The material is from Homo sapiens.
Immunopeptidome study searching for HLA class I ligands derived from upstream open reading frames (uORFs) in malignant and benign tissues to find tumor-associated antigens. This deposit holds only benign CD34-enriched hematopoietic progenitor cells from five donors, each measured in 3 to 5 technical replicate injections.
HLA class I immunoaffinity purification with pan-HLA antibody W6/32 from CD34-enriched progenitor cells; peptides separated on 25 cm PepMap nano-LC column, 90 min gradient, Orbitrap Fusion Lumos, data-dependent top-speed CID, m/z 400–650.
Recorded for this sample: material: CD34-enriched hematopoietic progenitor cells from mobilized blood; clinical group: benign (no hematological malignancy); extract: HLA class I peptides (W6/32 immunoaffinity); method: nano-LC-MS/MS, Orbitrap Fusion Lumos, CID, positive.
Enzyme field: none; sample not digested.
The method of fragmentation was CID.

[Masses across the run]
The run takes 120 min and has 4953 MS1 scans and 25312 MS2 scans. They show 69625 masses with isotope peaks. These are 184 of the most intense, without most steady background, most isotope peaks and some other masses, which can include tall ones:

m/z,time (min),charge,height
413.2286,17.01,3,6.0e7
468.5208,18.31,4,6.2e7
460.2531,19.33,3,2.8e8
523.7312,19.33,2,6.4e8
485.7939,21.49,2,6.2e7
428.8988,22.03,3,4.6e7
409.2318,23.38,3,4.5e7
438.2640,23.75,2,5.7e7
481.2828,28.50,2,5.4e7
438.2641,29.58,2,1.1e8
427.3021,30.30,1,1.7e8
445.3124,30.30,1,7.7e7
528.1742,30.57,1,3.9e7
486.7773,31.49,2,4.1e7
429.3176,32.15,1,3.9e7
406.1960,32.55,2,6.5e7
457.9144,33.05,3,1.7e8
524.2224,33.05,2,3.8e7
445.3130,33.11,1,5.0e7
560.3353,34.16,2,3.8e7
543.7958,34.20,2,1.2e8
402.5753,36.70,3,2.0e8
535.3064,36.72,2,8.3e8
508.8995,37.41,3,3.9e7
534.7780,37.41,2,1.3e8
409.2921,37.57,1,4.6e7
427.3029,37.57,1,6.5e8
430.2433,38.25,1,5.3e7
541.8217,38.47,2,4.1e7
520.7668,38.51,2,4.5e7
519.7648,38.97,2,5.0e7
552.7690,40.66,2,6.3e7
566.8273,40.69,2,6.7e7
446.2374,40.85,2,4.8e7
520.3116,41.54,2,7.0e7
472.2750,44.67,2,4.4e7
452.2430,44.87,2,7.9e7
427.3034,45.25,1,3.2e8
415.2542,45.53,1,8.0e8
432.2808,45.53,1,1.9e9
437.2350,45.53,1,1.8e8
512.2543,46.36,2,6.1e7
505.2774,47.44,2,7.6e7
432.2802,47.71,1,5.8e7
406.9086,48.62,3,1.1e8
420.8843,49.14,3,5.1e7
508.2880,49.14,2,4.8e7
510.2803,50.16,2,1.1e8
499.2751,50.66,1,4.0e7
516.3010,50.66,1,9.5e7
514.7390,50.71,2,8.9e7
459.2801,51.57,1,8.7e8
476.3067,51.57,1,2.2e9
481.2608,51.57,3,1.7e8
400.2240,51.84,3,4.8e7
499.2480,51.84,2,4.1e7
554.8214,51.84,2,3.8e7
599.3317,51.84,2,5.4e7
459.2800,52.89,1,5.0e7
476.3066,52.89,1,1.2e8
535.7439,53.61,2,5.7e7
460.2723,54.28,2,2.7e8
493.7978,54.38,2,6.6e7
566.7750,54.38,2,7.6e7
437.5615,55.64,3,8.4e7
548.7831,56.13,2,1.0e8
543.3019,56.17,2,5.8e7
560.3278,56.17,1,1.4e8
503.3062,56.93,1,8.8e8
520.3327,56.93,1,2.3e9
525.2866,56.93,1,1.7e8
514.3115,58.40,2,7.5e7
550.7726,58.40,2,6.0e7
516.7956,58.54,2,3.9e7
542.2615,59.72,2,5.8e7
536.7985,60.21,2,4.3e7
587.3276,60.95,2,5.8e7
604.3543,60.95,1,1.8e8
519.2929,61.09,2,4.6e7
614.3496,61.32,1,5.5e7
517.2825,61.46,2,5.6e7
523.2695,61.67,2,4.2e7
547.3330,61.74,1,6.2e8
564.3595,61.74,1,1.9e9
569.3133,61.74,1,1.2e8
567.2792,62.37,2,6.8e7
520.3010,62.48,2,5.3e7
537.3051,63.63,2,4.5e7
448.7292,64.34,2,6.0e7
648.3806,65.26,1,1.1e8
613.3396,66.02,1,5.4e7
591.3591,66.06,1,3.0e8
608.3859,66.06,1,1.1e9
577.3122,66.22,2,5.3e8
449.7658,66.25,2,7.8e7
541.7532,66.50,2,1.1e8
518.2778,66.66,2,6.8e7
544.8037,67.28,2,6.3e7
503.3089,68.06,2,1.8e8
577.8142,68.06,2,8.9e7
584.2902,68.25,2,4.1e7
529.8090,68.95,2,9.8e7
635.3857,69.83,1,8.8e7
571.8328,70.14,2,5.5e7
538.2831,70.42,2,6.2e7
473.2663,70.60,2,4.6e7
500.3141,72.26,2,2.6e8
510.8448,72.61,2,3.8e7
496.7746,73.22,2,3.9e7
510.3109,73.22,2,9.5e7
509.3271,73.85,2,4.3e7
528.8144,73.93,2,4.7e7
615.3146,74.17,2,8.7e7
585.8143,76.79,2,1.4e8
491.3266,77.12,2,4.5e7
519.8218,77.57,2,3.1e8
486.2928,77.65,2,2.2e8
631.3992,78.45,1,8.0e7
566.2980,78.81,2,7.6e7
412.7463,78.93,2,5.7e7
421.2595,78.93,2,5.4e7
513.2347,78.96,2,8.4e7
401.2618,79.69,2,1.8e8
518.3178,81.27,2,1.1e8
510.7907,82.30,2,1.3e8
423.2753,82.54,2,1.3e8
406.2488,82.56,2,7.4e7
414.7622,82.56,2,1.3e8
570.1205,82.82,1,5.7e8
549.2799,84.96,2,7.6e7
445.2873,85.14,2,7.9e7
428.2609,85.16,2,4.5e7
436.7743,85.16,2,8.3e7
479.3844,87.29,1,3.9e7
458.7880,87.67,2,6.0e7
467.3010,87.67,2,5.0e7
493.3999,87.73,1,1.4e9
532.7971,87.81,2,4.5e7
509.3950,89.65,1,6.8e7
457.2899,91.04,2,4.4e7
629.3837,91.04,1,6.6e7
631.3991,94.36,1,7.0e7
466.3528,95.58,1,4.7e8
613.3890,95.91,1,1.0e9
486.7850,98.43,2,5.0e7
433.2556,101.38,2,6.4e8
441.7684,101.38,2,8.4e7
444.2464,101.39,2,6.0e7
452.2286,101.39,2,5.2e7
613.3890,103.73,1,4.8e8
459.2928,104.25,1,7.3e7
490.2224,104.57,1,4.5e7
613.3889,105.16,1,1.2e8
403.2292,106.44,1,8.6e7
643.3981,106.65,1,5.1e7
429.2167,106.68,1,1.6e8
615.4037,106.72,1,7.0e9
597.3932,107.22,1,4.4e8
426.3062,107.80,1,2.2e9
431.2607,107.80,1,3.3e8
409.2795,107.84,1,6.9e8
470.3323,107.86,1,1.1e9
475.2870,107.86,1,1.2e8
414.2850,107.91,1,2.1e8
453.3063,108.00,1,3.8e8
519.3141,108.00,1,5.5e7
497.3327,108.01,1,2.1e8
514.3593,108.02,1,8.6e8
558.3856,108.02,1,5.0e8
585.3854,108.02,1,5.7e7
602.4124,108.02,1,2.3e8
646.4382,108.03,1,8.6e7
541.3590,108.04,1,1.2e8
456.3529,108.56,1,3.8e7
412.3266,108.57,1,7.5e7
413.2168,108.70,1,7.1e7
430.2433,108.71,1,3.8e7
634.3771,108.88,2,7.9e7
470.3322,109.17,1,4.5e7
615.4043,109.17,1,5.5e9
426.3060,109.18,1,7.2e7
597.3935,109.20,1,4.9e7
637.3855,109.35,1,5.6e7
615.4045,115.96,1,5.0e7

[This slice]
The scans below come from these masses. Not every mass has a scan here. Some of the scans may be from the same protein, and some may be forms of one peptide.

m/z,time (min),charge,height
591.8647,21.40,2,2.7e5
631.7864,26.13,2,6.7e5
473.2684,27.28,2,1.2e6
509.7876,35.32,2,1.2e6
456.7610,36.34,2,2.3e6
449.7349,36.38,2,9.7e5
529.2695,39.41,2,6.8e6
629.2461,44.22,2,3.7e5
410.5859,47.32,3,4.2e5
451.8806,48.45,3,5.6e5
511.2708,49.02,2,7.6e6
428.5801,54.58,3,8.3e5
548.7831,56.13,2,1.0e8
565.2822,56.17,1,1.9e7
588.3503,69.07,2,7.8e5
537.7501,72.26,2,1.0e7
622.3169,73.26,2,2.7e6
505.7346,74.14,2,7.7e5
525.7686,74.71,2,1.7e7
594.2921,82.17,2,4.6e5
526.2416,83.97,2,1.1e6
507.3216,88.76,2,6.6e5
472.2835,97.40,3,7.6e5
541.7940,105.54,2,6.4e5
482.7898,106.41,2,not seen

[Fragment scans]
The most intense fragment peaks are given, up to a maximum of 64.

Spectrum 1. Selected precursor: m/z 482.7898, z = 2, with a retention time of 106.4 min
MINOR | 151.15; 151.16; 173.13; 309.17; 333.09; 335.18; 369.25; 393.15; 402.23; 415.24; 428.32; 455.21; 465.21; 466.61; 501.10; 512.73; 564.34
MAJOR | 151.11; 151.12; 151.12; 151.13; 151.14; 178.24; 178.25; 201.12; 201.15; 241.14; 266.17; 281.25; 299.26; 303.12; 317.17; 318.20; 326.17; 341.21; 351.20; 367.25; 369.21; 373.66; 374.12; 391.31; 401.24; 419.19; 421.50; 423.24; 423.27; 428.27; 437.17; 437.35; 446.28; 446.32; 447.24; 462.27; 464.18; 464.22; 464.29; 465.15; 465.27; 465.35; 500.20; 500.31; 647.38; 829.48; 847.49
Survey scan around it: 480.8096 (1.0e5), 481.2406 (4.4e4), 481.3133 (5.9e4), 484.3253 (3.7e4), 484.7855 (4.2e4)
Rank 1: SLLSVFSLV (very high)
Source protein: Guanylate cyclase soluble subunit beta-1 (GUCY1B1, Q02153)
Fragment annotation: 173.13 [a2], 201.12 [b2], 318.20 [y3], 401.24 [b4], 465.27 [y4], 500.31 [b5], 564.34 [y5], 647.38 [b6], 829.48 [b8-H2O], 847.49 [b8]

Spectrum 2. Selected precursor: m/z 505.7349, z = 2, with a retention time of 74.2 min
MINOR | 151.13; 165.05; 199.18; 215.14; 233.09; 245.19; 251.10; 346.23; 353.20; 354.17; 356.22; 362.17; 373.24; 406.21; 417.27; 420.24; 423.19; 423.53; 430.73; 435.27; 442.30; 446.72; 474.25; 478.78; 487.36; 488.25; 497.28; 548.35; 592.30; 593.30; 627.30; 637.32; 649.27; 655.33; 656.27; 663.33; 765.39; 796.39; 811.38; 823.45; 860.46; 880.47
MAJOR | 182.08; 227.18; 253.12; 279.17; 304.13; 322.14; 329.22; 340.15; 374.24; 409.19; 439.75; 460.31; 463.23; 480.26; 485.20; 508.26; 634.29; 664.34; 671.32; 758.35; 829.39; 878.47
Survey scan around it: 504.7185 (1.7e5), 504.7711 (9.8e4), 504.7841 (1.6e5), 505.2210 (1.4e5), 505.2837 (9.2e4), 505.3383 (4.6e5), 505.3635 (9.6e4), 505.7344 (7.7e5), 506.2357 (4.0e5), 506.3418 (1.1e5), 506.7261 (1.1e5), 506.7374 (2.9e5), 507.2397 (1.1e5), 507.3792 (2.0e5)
Rank 1: FGVGFYSAY (very high)
Source protein: Heat shock protein HSP 90-alpha (HSP90AA1, P07900) (or a close relative)
Fragment annotation: 182.08 [y1], 253.12 [y2], 322.14 [y3-H2O], 340.15 [y3], 480.26 [a5], 485.20 [y4-H2O], 508.26 [b5], 671.32 [b6], 758.35 [b7], 811.38 [b8-H2O], 829.39 [b8]

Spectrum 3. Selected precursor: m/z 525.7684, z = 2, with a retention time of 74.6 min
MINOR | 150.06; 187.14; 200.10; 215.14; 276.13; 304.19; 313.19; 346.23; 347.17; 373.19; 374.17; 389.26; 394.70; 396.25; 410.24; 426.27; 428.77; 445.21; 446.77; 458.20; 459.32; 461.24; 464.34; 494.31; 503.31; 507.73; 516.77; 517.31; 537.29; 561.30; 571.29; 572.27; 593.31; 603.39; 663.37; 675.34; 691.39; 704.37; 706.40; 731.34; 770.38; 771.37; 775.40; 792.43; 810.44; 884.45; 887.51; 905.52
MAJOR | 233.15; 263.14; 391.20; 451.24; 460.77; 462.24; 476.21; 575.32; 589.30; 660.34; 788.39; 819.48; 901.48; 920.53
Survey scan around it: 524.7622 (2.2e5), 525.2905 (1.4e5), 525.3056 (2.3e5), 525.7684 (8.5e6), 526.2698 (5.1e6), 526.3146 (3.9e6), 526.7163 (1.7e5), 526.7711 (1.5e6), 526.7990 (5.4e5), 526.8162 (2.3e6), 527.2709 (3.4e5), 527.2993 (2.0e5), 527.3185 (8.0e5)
Rank 1: FQAEIAQLM (very high)
Source protein: Heat shock protein HSP 90-alpha (HSP90AA1, P07900) (or a close relative)
Fragment annotation: 150.06 [y1], 200.10 [QA internal], 263.14 [y2], 276.13 [b2], 313.19 [IAQ internal], 347.17 [b3], 373.19 [y3-H2O], 374.17 [y3-NH3], 391.20 [y3], 426.27 [IAQL internal], 445.21 [y4-NH3], 458.20 [b4-H2O], 462.24 [y4], 476.21 [b4], 561.30 [a5], 571.29 [b5-H2O], 572.27 [b5-NH3], 575.32 [y5], 589.30 [b5], 660.34 [b6], 704.37 [y6], 770.38 [b7-H2O], 771.37 [b7-NH3], 775.40 [y7], 788.39 [b7], 884.45 [b8-NH3], 901.48 [b8]
Probable co-eluting peptide: KLFGM(ox)IITI/2 at m/z 526.31, with 233.15 [y2], 346.23 [y3], 389.26 [b3], 459.32 [y4], 593.31 [b5], 663.37 [y6], 706.40 [b6], 810.44 [y7], 819.48 [b7], 920.53 [b8]

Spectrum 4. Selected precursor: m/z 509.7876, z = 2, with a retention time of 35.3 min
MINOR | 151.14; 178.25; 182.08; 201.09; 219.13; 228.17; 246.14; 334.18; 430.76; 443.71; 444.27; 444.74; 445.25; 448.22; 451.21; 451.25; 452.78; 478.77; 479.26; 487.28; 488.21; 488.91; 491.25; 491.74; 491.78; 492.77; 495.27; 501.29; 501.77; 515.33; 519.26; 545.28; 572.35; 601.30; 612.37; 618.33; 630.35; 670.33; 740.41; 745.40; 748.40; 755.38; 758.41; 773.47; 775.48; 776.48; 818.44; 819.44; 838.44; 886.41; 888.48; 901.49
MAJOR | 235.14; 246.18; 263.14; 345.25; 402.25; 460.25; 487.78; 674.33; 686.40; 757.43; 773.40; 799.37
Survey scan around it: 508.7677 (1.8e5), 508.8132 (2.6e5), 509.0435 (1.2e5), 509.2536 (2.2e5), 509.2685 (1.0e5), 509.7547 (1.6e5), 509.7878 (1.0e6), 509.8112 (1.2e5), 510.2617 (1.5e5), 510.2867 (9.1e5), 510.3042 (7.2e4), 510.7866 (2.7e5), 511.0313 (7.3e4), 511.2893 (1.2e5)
Rank 1: GRSPFEVKV (very high)
Source protein: Filamin-A (FLNA, P21333)
Fragment annotation: 228.17 [y2-H2O], 246.18 [y2], 345.25 [y3], 451.25 [b8++], 545.28 [b5], 674.33 [b6], 745.40 [a7], 755.38 [b7-H2O], 773.40 [b7], 901.49 [b8]

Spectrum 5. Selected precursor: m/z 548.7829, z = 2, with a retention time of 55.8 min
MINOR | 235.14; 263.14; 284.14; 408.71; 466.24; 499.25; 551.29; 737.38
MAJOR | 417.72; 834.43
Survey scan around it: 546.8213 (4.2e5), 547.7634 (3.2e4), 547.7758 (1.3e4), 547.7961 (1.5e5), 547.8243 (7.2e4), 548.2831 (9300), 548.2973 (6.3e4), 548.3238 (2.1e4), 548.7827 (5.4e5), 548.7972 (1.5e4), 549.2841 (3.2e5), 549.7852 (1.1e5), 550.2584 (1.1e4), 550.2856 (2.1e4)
Rank 1: VYPWTQRF (very high)
Source protein: Hemoglobin subunit beta (HBB, P68871) (or a close relative)
Fragment annotation: 235.14 [a2], 263.14 [b2], 284.14 [PW internal], 408.71 [y6-H2O++], 417.72 [y6++], 466.24 [b7++], 499.25 [y7++], 551.29 [y4], 737.38 [y5], 834.43 [y6]

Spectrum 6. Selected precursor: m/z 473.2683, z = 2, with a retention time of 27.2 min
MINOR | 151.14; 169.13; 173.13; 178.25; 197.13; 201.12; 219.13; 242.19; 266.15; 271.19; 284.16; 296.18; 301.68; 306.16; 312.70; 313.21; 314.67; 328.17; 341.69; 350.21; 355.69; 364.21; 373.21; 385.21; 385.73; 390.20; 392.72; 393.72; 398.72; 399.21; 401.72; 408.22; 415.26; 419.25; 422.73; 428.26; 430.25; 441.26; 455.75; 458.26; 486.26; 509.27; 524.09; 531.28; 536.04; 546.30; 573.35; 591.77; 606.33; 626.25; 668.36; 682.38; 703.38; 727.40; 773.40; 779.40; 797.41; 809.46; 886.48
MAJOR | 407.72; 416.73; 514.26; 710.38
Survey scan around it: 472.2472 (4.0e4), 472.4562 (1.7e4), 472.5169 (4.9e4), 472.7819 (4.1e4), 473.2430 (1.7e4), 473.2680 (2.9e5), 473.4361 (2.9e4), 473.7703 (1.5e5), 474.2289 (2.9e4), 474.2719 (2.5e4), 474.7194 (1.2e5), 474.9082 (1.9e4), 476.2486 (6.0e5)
Rank 1: RRSMPVSL (very high)
Source protein: Death-inducer obliterator 1 (DIDO1, Q9BTC0)
Fragment annotation: 201.12 [y2-H2O], 219.13 [y2], 266.15 [b4++], 284.16 [PVS internal], 296.18 [b2-NH3], 306.16 [b5-NH3++], 313.21 [b2], 314.67 [b5++], 328.17 [MPV internal], 355.69 [b6-NH3++], 364.21 [b6++], 398.72 [b7-H2O++], 399.21 [b7-NH3++], 407.72 [b7++], 415.26 [y4], 514.26 [b4-NH3], 531.28 [b4], 546.30 [y5], 710.38 [b6-NH3], 727.40 [b6], 797.41 [b7-NH3]

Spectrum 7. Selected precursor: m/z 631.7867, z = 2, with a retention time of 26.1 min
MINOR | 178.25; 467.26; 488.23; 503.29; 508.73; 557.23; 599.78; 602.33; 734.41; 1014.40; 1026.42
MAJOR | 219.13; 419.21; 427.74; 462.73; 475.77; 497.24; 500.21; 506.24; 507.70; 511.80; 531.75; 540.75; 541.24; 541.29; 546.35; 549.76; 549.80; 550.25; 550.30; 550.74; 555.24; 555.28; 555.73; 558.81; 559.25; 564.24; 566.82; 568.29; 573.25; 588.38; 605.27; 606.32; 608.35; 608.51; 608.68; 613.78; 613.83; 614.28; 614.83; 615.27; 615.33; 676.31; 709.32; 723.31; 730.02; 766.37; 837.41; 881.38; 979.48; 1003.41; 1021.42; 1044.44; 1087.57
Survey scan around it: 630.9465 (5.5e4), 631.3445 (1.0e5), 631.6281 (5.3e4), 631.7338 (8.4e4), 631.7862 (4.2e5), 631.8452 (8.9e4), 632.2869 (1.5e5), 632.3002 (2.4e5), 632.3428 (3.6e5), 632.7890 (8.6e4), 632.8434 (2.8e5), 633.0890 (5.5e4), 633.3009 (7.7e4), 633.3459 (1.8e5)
Rank 1: IQDNHDGTYTV (very high)
Source protein: Filamin-A (FLNA, P21333)
Fragment annotation: 219.13 [y2], 564.24 [b10-H2O++], 573.25 [b10++], 723.31 [b6], 881.38 [b8], 1003.41 [y9-H2O], 1021.42 [y9], 1026.42 [b9-H2O], 1044.44 [b9]

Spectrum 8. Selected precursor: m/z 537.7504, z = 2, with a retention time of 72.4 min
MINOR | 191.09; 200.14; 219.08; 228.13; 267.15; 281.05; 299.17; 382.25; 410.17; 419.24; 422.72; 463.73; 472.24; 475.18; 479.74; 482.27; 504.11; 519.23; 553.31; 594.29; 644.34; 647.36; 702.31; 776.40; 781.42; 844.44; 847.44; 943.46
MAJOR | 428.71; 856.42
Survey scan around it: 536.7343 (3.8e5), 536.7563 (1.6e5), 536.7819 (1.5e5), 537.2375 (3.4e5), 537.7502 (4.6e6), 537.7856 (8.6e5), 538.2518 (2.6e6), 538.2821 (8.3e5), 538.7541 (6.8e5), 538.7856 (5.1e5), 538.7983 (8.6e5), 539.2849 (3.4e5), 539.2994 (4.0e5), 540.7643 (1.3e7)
Rank 1: SMPDFDLHL (high)
Source protein: Neuroblast differentiation-associated protein AHNAK (AHNAK, Q09666)
Fragment annotation: 191.09 [a2], 219.08 [b2], 382.25 [y3], 428.71 [y7++], 475.18 [PDFD internal], 644.34 [y5], 856.42 [y7]
Probable co-eluting peptide: NLAEDIMRL/2 at m/z 537.78, with 228.13 [b2], 299.17 [b3], 419.24 [y3], 647.36 [y5], 776.40 [y6], 847.44 [y7], 943.46 [b8]

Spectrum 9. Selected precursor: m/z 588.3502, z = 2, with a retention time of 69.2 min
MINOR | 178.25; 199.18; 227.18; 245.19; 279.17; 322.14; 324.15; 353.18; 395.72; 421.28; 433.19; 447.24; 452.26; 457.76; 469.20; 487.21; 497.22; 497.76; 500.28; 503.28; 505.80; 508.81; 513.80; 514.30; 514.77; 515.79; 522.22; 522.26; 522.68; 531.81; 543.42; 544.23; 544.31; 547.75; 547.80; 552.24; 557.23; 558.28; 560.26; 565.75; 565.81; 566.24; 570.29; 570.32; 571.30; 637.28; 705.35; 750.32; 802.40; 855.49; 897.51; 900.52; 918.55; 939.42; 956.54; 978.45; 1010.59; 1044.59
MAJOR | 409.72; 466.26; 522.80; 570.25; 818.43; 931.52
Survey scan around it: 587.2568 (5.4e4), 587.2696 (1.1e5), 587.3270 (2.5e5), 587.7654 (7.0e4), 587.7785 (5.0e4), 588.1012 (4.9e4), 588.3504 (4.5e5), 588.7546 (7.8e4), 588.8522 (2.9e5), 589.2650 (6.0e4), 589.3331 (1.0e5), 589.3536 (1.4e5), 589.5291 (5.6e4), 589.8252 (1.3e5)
Rank 1: TRYHFLILL (very high)
Source protein: FACT complex subunit SSRP1 (SSRP1, Q08945)
Fragment annotation: 227.18 [y2-H2O], 245.19 [y2], 353.18 [b5++], 409.72 [b6++], 466.26 [b7++], 513.80 [b8-H2O++], 522.80 [b8++], 558.28 [b4], 705.35 [b5], 818.43 [b6], 918.55 [y7], 931.52 [b7], 1044.59 [b8]

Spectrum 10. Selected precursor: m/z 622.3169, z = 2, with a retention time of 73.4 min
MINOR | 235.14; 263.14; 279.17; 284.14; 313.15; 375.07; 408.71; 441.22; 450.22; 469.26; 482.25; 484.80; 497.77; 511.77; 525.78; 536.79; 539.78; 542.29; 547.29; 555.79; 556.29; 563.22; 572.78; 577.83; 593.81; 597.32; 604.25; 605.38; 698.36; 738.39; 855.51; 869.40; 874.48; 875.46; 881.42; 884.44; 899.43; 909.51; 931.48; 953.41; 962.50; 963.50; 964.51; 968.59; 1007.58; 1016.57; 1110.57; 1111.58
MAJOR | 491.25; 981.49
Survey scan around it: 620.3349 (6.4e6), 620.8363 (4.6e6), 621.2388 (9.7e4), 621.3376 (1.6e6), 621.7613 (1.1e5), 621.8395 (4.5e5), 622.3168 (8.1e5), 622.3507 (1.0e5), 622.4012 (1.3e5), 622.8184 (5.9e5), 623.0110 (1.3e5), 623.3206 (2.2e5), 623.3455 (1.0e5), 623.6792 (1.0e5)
Against scan 5, the neutral mass is about 147.07 Da heavier. Shared peaks include scan 5's b2. Shifted by that mass, divided by the ion's charge: that scan's b7++ to 539.78 (b8++ here), y4 to 698.36 (y5 here), y5 to 884.44 (y6 here), y6 to 981.49 (y7 here), y6++ to 491.25 (y7++ here).
Rank 1: VYPWTQRFF (very high)
Source protein: Hemoglobin subunit beta (HBB, P68871) (or a close relative)
Fragment annotation: 235.14 [a2], 263.14 [b2], 284.14 [PW internal], 313.15 [y2], 469.26 [y3], 482.25 [y7-H2O++], 491.25 [y7++], 539.78 [b8++], 572.78 [y8++], 597.32 [y4], 698.36 [y5], 884.44 [y6], 931.48 [b7], 981.49 [y7]

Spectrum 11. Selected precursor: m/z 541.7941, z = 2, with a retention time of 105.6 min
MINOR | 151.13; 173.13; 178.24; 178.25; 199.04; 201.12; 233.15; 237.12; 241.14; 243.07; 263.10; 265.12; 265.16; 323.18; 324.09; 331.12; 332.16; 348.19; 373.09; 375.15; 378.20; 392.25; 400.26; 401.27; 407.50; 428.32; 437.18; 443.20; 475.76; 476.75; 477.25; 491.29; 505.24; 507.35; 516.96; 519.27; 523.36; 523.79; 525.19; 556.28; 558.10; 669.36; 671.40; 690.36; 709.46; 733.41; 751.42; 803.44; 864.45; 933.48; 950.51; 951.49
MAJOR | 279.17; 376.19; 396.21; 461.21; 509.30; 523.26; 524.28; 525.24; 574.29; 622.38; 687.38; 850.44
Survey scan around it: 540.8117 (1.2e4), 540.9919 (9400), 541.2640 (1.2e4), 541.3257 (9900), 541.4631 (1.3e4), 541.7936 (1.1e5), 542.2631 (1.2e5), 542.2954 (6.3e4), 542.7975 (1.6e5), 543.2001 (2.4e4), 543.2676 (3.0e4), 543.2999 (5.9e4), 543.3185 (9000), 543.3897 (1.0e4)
Rank 1: SLMEILYTL (very high)
Source protein: Conserved oligomeric Golgi complex subunit 7 (COG7, P83436)
Fragment annotation: 173.13 [a2], 201.12 [b2], 233.15 [y2], 237.12 [YT-CO internal], 265.12 [YT internal], 332.16 [b3], 378.20 [y3-H2O], 396.21 [y3], 443.20 [b4-H2O], 461.21 [b4], 491.29 [y4-H2O], 509.30 [y4], 556.28 [b5-H2O], 574.29 [b5], 622.38 [y5], 669.36 [b6-H2O], 687.38 [b6], 733.41 [y6-H2O], 751.42 [y6], 850.44 [b7], 864.45 [y7-H2O], 933.48 [b8-H2O], 951.49 [b8]

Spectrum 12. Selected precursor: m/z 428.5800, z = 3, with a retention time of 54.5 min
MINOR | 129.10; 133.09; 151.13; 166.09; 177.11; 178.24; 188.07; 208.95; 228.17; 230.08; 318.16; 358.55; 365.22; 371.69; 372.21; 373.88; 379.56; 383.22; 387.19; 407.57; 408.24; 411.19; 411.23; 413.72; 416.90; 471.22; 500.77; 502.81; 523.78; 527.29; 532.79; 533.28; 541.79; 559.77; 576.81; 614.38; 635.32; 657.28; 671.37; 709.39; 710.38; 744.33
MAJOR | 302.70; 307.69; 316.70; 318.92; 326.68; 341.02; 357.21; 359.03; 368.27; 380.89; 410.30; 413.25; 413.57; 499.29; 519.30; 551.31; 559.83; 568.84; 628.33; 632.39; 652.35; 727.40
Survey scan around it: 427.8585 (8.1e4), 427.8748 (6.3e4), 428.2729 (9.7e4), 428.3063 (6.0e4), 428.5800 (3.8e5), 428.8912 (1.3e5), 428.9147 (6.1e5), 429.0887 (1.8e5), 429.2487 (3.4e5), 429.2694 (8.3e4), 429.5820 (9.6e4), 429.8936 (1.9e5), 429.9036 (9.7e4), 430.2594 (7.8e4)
Rank 1: SRFKLPKFNF (very high)
Source protein: Neuroblast differentiation-associated protein AHNAK (AHNAK, Q09666)
Fragment annotation: 166.09 [y1], 307.69 [b5-H2O++], 316.70 [b5++], 318.16 [y5-NH3++], 326.68 [y5++], 365.22 [b6++], 383.22 [y6++], 502.81 [b8++], 519.30 [b4], 551.31 [b9-NH3++], 559.83 [b9++], 614.38 [b5-H2O], 632.39 [b5], 635.32 [y5-NH3], 652.35 [y5]

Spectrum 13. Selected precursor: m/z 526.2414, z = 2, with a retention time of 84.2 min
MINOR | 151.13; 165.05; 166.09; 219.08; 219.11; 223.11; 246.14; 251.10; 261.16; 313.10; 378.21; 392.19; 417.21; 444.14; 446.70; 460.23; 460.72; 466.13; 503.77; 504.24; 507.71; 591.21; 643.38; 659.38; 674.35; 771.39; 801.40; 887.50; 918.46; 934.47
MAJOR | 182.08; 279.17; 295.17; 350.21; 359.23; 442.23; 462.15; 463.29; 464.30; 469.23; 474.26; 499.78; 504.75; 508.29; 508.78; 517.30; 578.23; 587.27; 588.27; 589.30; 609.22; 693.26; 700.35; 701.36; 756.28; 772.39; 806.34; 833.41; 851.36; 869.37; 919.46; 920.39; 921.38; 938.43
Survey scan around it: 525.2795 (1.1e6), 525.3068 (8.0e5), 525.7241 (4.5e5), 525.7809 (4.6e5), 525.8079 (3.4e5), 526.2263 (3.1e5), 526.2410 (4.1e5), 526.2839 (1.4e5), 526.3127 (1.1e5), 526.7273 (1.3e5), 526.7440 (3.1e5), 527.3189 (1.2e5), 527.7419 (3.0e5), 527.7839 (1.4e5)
Rank 1: SMPDFDLNL (high)
Source protein: Neuroblast differentiation-associated protein AHNAK (AHNAK, Q09666)
Fragment annotation: 219.08 [b2], 246.14 [y2], 359.23 [y3], 474.26 [y4], 578.23 [b5], 693.26 [b6], 806.34 [b7], 833.41 [y7], 920.39 [b8]
Probable co-eluting peptide: DSDGSFFLY/2 at m/z 525.72, with 182.08 [y1], 295.17 [y2], 442.23 [y3], 462.15 [b5], 589.30 [y4], 609.22 [b6], 756.28 [b7], 869.37 [b8]

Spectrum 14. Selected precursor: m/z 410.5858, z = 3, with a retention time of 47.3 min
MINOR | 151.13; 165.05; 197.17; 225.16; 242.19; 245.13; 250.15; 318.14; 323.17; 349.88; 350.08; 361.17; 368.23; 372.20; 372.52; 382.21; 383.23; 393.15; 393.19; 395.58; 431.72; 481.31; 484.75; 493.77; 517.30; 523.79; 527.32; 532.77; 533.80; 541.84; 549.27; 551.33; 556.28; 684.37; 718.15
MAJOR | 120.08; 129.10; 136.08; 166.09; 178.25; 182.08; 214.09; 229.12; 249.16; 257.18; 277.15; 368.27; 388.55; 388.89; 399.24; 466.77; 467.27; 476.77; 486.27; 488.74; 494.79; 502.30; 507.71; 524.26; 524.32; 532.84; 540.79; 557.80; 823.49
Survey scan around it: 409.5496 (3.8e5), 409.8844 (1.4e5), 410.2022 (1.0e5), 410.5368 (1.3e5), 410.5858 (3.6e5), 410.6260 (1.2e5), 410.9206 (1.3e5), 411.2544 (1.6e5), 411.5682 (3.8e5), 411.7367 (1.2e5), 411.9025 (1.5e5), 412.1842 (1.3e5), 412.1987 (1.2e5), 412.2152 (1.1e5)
Rank 1: KLPKMKLPQF (high)
Source protein: Neuroblast differentiation-associated protein AHNAK (AHNAK, Q09666)
Fragment annotation: 120.08 [Imm-F], 166.09 [y1], 225.16 [b2-NH3], 242.19 [b2], 382.21 [y6++], 486.27 [y8-NH3++], 494.79 [y8++], 524.32 [b9-NH3++], 532.84 [b9++], 551.33 [y9++]

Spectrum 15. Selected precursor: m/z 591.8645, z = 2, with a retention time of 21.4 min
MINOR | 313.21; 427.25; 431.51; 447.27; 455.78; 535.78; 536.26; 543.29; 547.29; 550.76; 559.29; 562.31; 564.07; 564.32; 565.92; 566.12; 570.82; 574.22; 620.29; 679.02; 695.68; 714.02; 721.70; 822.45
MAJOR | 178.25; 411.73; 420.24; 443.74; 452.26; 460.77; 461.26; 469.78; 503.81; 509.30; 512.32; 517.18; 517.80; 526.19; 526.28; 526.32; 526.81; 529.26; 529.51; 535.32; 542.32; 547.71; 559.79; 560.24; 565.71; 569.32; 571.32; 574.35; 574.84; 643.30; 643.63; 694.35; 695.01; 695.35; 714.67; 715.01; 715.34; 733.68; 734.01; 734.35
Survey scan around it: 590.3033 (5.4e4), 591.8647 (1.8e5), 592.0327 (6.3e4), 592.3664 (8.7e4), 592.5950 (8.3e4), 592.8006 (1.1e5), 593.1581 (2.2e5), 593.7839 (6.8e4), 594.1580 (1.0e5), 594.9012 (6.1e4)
Rank 1: RRNHFKVLI (very high)
Source protein: Caveolae-associated protein 2 (CAVIN2, O95810)
Fragment annotation: 313.21 [b2], 411.73 [b6-NH3++], 420.24 [b6++], 427.25 [b3], 460.77 [b7-H2O++], 461.26 [b7-NH3++], 469.78 [b7++], 517.80 [b8-NH3++], 526.32 [b8++], 547.29 [b4-NH3], 564.32 [b4], 694.35 [b5-NH3], 822.45 [b6-NH3]

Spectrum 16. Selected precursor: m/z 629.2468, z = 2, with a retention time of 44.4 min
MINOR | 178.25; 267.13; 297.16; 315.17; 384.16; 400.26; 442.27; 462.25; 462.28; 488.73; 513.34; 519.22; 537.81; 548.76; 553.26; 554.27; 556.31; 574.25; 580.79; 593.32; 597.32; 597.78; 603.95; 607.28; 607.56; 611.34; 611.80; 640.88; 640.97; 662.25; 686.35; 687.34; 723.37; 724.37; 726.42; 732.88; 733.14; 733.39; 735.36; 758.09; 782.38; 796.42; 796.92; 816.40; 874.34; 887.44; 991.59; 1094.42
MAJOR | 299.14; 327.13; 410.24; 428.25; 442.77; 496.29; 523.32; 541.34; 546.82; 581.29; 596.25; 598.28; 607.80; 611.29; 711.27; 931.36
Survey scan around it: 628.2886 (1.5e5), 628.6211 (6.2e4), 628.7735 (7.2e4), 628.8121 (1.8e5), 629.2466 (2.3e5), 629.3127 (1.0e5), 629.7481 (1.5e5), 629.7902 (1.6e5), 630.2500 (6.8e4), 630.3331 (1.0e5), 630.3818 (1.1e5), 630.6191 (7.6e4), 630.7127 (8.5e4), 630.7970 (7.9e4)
Rank 1: YYGYDYHNY (very high)
Source protein: Heterogeneous nuclear ribonucleoprotein Q (SYNCRIP, O60506)
Fragment annotation: 299.14 [a2], 327.13 [b2], 384.16 [b3], 596.25 [y4], 662.25 [b5], 711.27 [y5], 874.34 [y6], 931.36 [y7], 1094.42 [y8]

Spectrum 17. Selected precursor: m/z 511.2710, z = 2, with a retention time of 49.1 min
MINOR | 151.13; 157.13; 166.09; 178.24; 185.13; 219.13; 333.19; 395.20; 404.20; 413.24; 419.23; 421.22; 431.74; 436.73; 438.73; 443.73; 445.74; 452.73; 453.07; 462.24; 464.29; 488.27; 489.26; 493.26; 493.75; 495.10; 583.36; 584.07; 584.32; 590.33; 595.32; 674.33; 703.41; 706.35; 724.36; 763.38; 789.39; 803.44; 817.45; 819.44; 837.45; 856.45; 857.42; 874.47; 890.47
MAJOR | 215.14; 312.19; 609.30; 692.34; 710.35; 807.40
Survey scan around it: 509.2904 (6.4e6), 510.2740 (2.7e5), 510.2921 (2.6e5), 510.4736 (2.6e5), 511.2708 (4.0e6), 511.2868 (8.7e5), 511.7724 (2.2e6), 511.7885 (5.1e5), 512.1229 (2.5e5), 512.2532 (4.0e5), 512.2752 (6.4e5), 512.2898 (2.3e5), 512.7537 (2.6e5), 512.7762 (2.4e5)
Rank 1: FGKEFTPPV (very high)
Source protein: Hemoglobin subunit beta (HBB, P68871) (or a close relative)
Fragment annotation: 215.14 [y2], 312.19 [y3], 333.19 [b3], 395.20 [b7-H2O++], 404.20 [b7++], 413.24 [y4], 443.73 [b8-H2O++], 452.73 [b8++], 462.24 [b4], 609.30 [b5], 692.34 [b6-H2O], 710.35 [b6], 789.39 [b7-H2O], 807.40 [b7], 817.45 [y7], 856.45 [y8-H2O], 874.47 [y8]

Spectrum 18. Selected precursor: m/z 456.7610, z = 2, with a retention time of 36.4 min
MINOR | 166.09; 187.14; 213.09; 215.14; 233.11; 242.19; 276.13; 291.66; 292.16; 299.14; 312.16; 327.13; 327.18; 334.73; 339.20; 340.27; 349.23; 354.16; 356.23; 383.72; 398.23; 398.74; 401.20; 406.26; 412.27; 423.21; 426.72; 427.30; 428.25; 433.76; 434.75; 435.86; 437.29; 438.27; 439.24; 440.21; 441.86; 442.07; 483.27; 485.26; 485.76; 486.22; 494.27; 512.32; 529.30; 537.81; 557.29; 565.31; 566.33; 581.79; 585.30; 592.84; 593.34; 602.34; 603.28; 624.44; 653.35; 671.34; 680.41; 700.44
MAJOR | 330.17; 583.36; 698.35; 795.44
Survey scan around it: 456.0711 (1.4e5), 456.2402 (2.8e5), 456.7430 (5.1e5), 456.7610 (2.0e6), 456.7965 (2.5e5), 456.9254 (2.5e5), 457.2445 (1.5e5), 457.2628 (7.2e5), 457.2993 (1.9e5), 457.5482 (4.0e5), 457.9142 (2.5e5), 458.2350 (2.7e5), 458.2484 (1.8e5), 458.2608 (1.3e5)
Rank 1: KLNVGAPDV (very high)
Source protein: Neuroblast differentiation-associated protein AHNAK (AHNAK, Q09666)
Fragment annotation: 213.09 [PD internal], 233.11 [y2], 242.19 [b2], 312.16 [y3-H2O], 330.17 [y3], 339.20 [b3-NH3], 356.23 [b3], 398.23 [b8++], 401.20 [y4], 437.29 [b4-H2O], 438.27 [b4-NH3], 512.32 [b5], 557.29 [y6], 566.33 [b6-NH3], 583.36 [b6], 671.34 [y7], 680.41 [b7], 795.44 [b8]

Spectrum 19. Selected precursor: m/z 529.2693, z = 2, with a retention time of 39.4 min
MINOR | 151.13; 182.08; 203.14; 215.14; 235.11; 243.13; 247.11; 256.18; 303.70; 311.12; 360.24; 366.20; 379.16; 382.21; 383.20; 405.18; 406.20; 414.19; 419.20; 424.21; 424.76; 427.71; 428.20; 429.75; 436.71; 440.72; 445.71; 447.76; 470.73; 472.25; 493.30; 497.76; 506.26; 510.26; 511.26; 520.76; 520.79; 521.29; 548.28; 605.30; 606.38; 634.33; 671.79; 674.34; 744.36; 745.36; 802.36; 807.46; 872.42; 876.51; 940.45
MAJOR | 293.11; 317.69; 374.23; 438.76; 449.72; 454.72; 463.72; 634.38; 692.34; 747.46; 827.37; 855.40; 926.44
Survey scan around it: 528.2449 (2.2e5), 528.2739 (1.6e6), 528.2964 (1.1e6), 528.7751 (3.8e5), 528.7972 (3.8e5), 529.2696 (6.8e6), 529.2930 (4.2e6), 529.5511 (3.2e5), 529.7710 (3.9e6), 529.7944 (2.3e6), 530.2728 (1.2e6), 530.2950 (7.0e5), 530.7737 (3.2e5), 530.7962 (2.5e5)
Rank 1: VRYEGSYAL (very high)
Source protein: Caveolae-associated protein 2 (CAVIN2, O95810)
Fragment annotation: 203.14 [y2], 235.11 [YA internal], 256.18 [b2], 293.11 [YE internal], 366.20 [y3], 379.16 [GSYA internal], 419.20 [b7-H2O++], 428.20 [b7++], 454.72 [b8-H2O++], 463.72 [b8++], 470.73 [y8-H2O++], 510.26 [y5], 548.28 [b4], 605.30 [b5], 692.34 [b6], 802.36 [y7], 855.40 [b7], 926.44 [b8], 940.45 [y8-H2O]

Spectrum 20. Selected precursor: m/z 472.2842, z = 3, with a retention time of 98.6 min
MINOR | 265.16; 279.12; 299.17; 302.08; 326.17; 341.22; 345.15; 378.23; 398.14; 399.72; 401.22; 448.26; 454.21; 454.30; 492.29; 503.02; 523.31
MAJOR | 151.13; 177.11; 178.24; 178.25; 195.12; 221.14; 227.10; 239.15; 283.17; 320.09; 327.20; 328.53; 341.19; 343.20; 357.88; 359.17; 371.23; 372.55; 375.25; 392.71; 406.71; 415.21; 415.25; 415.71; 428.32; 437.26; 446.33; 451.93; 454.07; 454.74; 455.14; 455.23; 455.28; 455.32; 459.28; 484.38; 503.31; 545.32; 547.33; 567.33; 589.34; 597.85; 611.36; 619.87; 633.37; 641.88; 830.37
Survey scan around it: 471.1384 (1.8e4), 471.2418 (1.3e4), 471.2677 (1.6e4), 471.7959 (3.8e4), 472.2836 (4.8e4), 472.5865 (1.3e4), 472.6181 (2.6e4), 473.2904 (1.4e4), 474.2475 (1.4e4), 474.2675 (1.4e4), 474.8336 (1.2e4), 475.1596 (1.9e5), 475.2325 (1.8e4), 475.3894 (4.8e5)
Rank 1: not identified

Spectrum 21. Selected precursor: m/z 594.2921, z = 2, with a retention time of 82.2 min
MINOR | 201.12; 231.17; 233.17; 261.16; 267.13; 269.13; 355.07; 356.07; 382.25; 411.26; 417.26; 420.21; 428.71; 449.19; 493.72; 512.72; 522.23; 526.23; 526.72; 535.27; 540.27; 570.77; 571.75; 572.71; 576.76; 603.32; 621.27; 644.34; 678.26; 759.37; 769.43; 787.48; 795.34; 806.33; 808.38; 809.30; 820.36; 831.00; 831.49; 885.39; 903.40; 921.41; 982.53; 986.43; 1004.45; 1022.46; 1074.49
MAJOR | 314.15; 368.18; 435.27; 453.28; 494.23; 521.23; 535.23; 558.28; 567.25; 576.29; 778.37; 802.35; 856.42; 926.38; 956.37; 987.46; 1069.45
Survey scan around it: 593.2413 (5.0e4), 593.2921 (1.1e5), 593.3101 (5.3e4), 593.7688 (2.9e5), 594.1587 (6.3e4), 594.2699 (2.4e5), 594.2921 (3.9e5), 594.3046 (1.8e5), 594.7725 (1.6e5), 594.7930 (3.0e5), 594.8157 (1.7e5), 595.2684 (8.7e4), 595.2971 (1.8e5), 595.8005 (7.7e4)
Relative to scan 8, the neutral mass is about 113.08 Da heavier. Recurring here: scan 8's y3, y5, y7 and y7++.
Rank 1: ISMPDFDLHL (very high)
Source protein: Neuroblast differentiation-associated protein AHNAK (AHNAK, Q09666)
Fragment annotation: 201.12 [b2], 314.15 [b3-H2O], 382.25 [y3], 428.71 [y7++], 494.23 [y8++], 644.34 [y5], 759.37 [y6], 806.33 [b7], 856.42 [y7], 987.46 [y8], 1074.49 [y9]

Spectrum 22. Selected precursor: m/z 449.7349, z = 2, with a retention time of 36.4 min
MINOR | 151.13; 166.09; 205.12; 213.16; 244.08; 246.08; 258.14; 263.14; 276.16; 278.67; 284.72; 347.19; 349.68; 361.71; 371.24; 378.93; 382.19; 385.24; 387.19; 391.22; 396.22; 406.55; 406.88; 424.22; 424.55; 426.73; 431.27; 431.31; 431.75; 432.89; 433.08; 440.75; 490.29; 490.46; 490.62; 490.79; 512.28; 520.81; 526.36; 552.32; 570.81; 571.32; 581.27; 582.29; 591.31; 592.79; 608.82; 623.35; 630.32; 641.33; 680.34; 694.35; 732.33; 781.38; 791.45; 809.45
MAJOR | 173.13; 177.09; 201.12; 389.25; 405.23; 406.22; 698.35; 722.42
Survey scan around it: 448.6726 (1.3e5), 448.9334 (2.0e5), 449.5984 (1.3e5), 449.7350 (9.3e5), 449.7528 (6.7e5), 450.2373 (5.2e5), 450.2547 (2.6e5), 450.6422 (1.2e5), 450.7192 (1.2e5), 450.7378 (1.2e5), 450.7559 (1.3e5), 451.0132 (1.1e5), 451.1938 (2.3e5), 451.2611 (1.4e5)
Rank 1: SLGEGHLSV (very high)
Source protein: Neuroblast differentiation-associated protein AHNAK (AHNAK, Q09666)
Fragment annotation: 173.13 [a2], 201.12 [b2], 205.12 [y2], 258.14 [b3], 349.68 [y7++], 382.19 [b8-H2O++], 387.19 [b4], 406.22 [y8++], 512.28 [y5], 581.27 [b6], 641.33 [y6], 680.34 [y7-H2O], 694.35 [b7], 698.35 [y7], 781.38 [b8]

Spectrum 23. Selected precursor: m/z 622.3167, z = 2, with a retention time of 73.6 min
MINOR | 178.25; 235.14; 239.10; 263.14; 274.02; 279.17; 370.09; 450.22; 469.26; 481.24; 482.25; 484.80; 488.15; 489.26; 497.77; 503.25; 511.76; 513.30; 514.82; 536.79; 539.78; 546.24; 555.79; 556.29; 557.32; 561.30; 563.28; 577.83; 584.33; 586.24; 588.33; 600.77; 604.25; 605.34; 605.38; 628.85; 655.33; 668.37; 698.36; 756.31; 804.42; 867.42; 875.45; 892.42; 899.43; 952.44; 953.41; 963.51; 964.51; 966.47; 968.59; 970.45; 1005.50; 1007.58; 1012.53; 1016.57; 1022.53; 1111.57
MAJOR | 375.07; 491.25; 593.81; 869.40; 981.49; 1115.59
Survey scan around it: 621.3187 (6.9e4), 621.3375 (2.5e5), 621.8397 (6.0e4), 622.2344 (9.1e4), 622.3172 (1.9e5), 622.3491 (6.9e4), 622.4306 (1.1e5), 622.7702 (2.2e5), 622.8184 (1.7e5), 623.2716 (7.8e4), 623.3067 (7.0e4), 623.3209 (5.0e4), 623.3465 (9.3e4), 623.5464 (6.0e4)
The same precursor as scan 10 and at about the same time. Shared peaks include scan 10's b2, b8++, y3, y5, y7 and y7++.
Rank 1: VYPWTQRFF (high)
Source protein: Hemoglobin subunit beta (HBB, P68871) (or a close relative)
Fragment annotation: 235.14 [a2], 263.14 [b2], 469.26 [y3], 482.25 [y7-H2O++], 491.25 [y7++], 539.78 [b8++], 698.36 [y5], 867.42 [y6-NH3], 981.49 [y7]

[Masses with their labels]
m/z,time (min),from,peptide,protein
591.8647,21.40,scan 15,RRNHFKVLI,CAVIN2
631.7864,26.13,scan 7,IQDNHDGTYTV,FLNA
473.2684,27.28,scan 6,RRSMPVSL,DIDO1
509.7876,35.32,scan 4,GRSPFEVKV,FLNA
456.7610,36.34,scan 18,KLNVGAPDV,AHNAK
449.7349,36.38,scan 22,SLGEGHLSV,AHNAK
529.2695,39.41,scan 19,VRYEGSYAL,CAVIN2
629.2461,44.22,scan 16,YYGYDYHNY,SYNCRIP
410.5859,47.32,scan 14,KLPKMKLPQF,AHNAK
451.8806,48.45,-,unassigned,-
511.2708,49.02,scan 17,FGKEFTPPV,HBB (or a close relative)
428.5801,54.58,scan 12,SRFKLPKFNF,AHNAK
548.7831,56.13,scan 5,VYPWTQRF,HBB (or a close relative)
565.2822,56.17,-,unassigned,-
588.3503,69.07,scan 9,TRYHFLILL,SSRP1
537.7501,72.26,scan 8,SMPDFDLHL,AHNAK
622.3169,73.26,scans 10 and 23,VYPWTQRFF,HBB (or a close relative)
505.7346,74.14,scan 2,FGVGFYSAY,HSP90AA1 (or a close relative)
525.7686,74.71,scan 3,FQAEIAQLM,HSP90AA1 (or a close relative)
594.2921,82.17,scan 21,ISMPDFDLHL,AHNAK
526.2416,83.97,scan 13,SMPDFDLNL,AHNAK
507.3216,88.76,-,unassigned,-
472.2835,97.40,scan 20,unassigned,-
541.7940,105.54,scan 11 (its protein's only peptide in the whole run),SLMEILYTL,COG7 (rests on one peptide)
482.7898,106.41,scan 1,SLLSVFSLV,GUCY1B1

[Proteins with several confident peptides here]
- Scans 2 and 3: 2 peptides of Heat shock protein HSP 90-alpha (HSP90AA1, P07900). These scans cover residues 22-30 and 134-142 of its 732 residues. Each could also come from a close relative.
- Scans 4 and 7: 2 peptides of Filamin-A (FLNA, P21333). These scans cover residues 562-570 and 1596-1606 of its 2647 residues.
- Scans 5, 10, 17 and 23: 3 peptides of Hemoglobin subunit beta (HBB, P68871). These scans cover residues 35-43 and 119-127 of its 147 residues. 2 of the peptides could also come from a close relative.
- Scans 8, 12, 13, 14, 18, 21 and 22: 7 peptides of Neuroblast differentiation-associated protein AHNAK (AHNAK, Q09666). These scans cover residues 2579-2588, 3350-3359, 3672-3680, 5355-5363, 5402-5411 and 5582-5590 of its 5890 residues.
- Scans 15 and 19: 2 peptides of Caveolae-associated protein 2 (CAVIN2, O95810). These scans cover residues 151-159 and 393-401 of its 425 residues.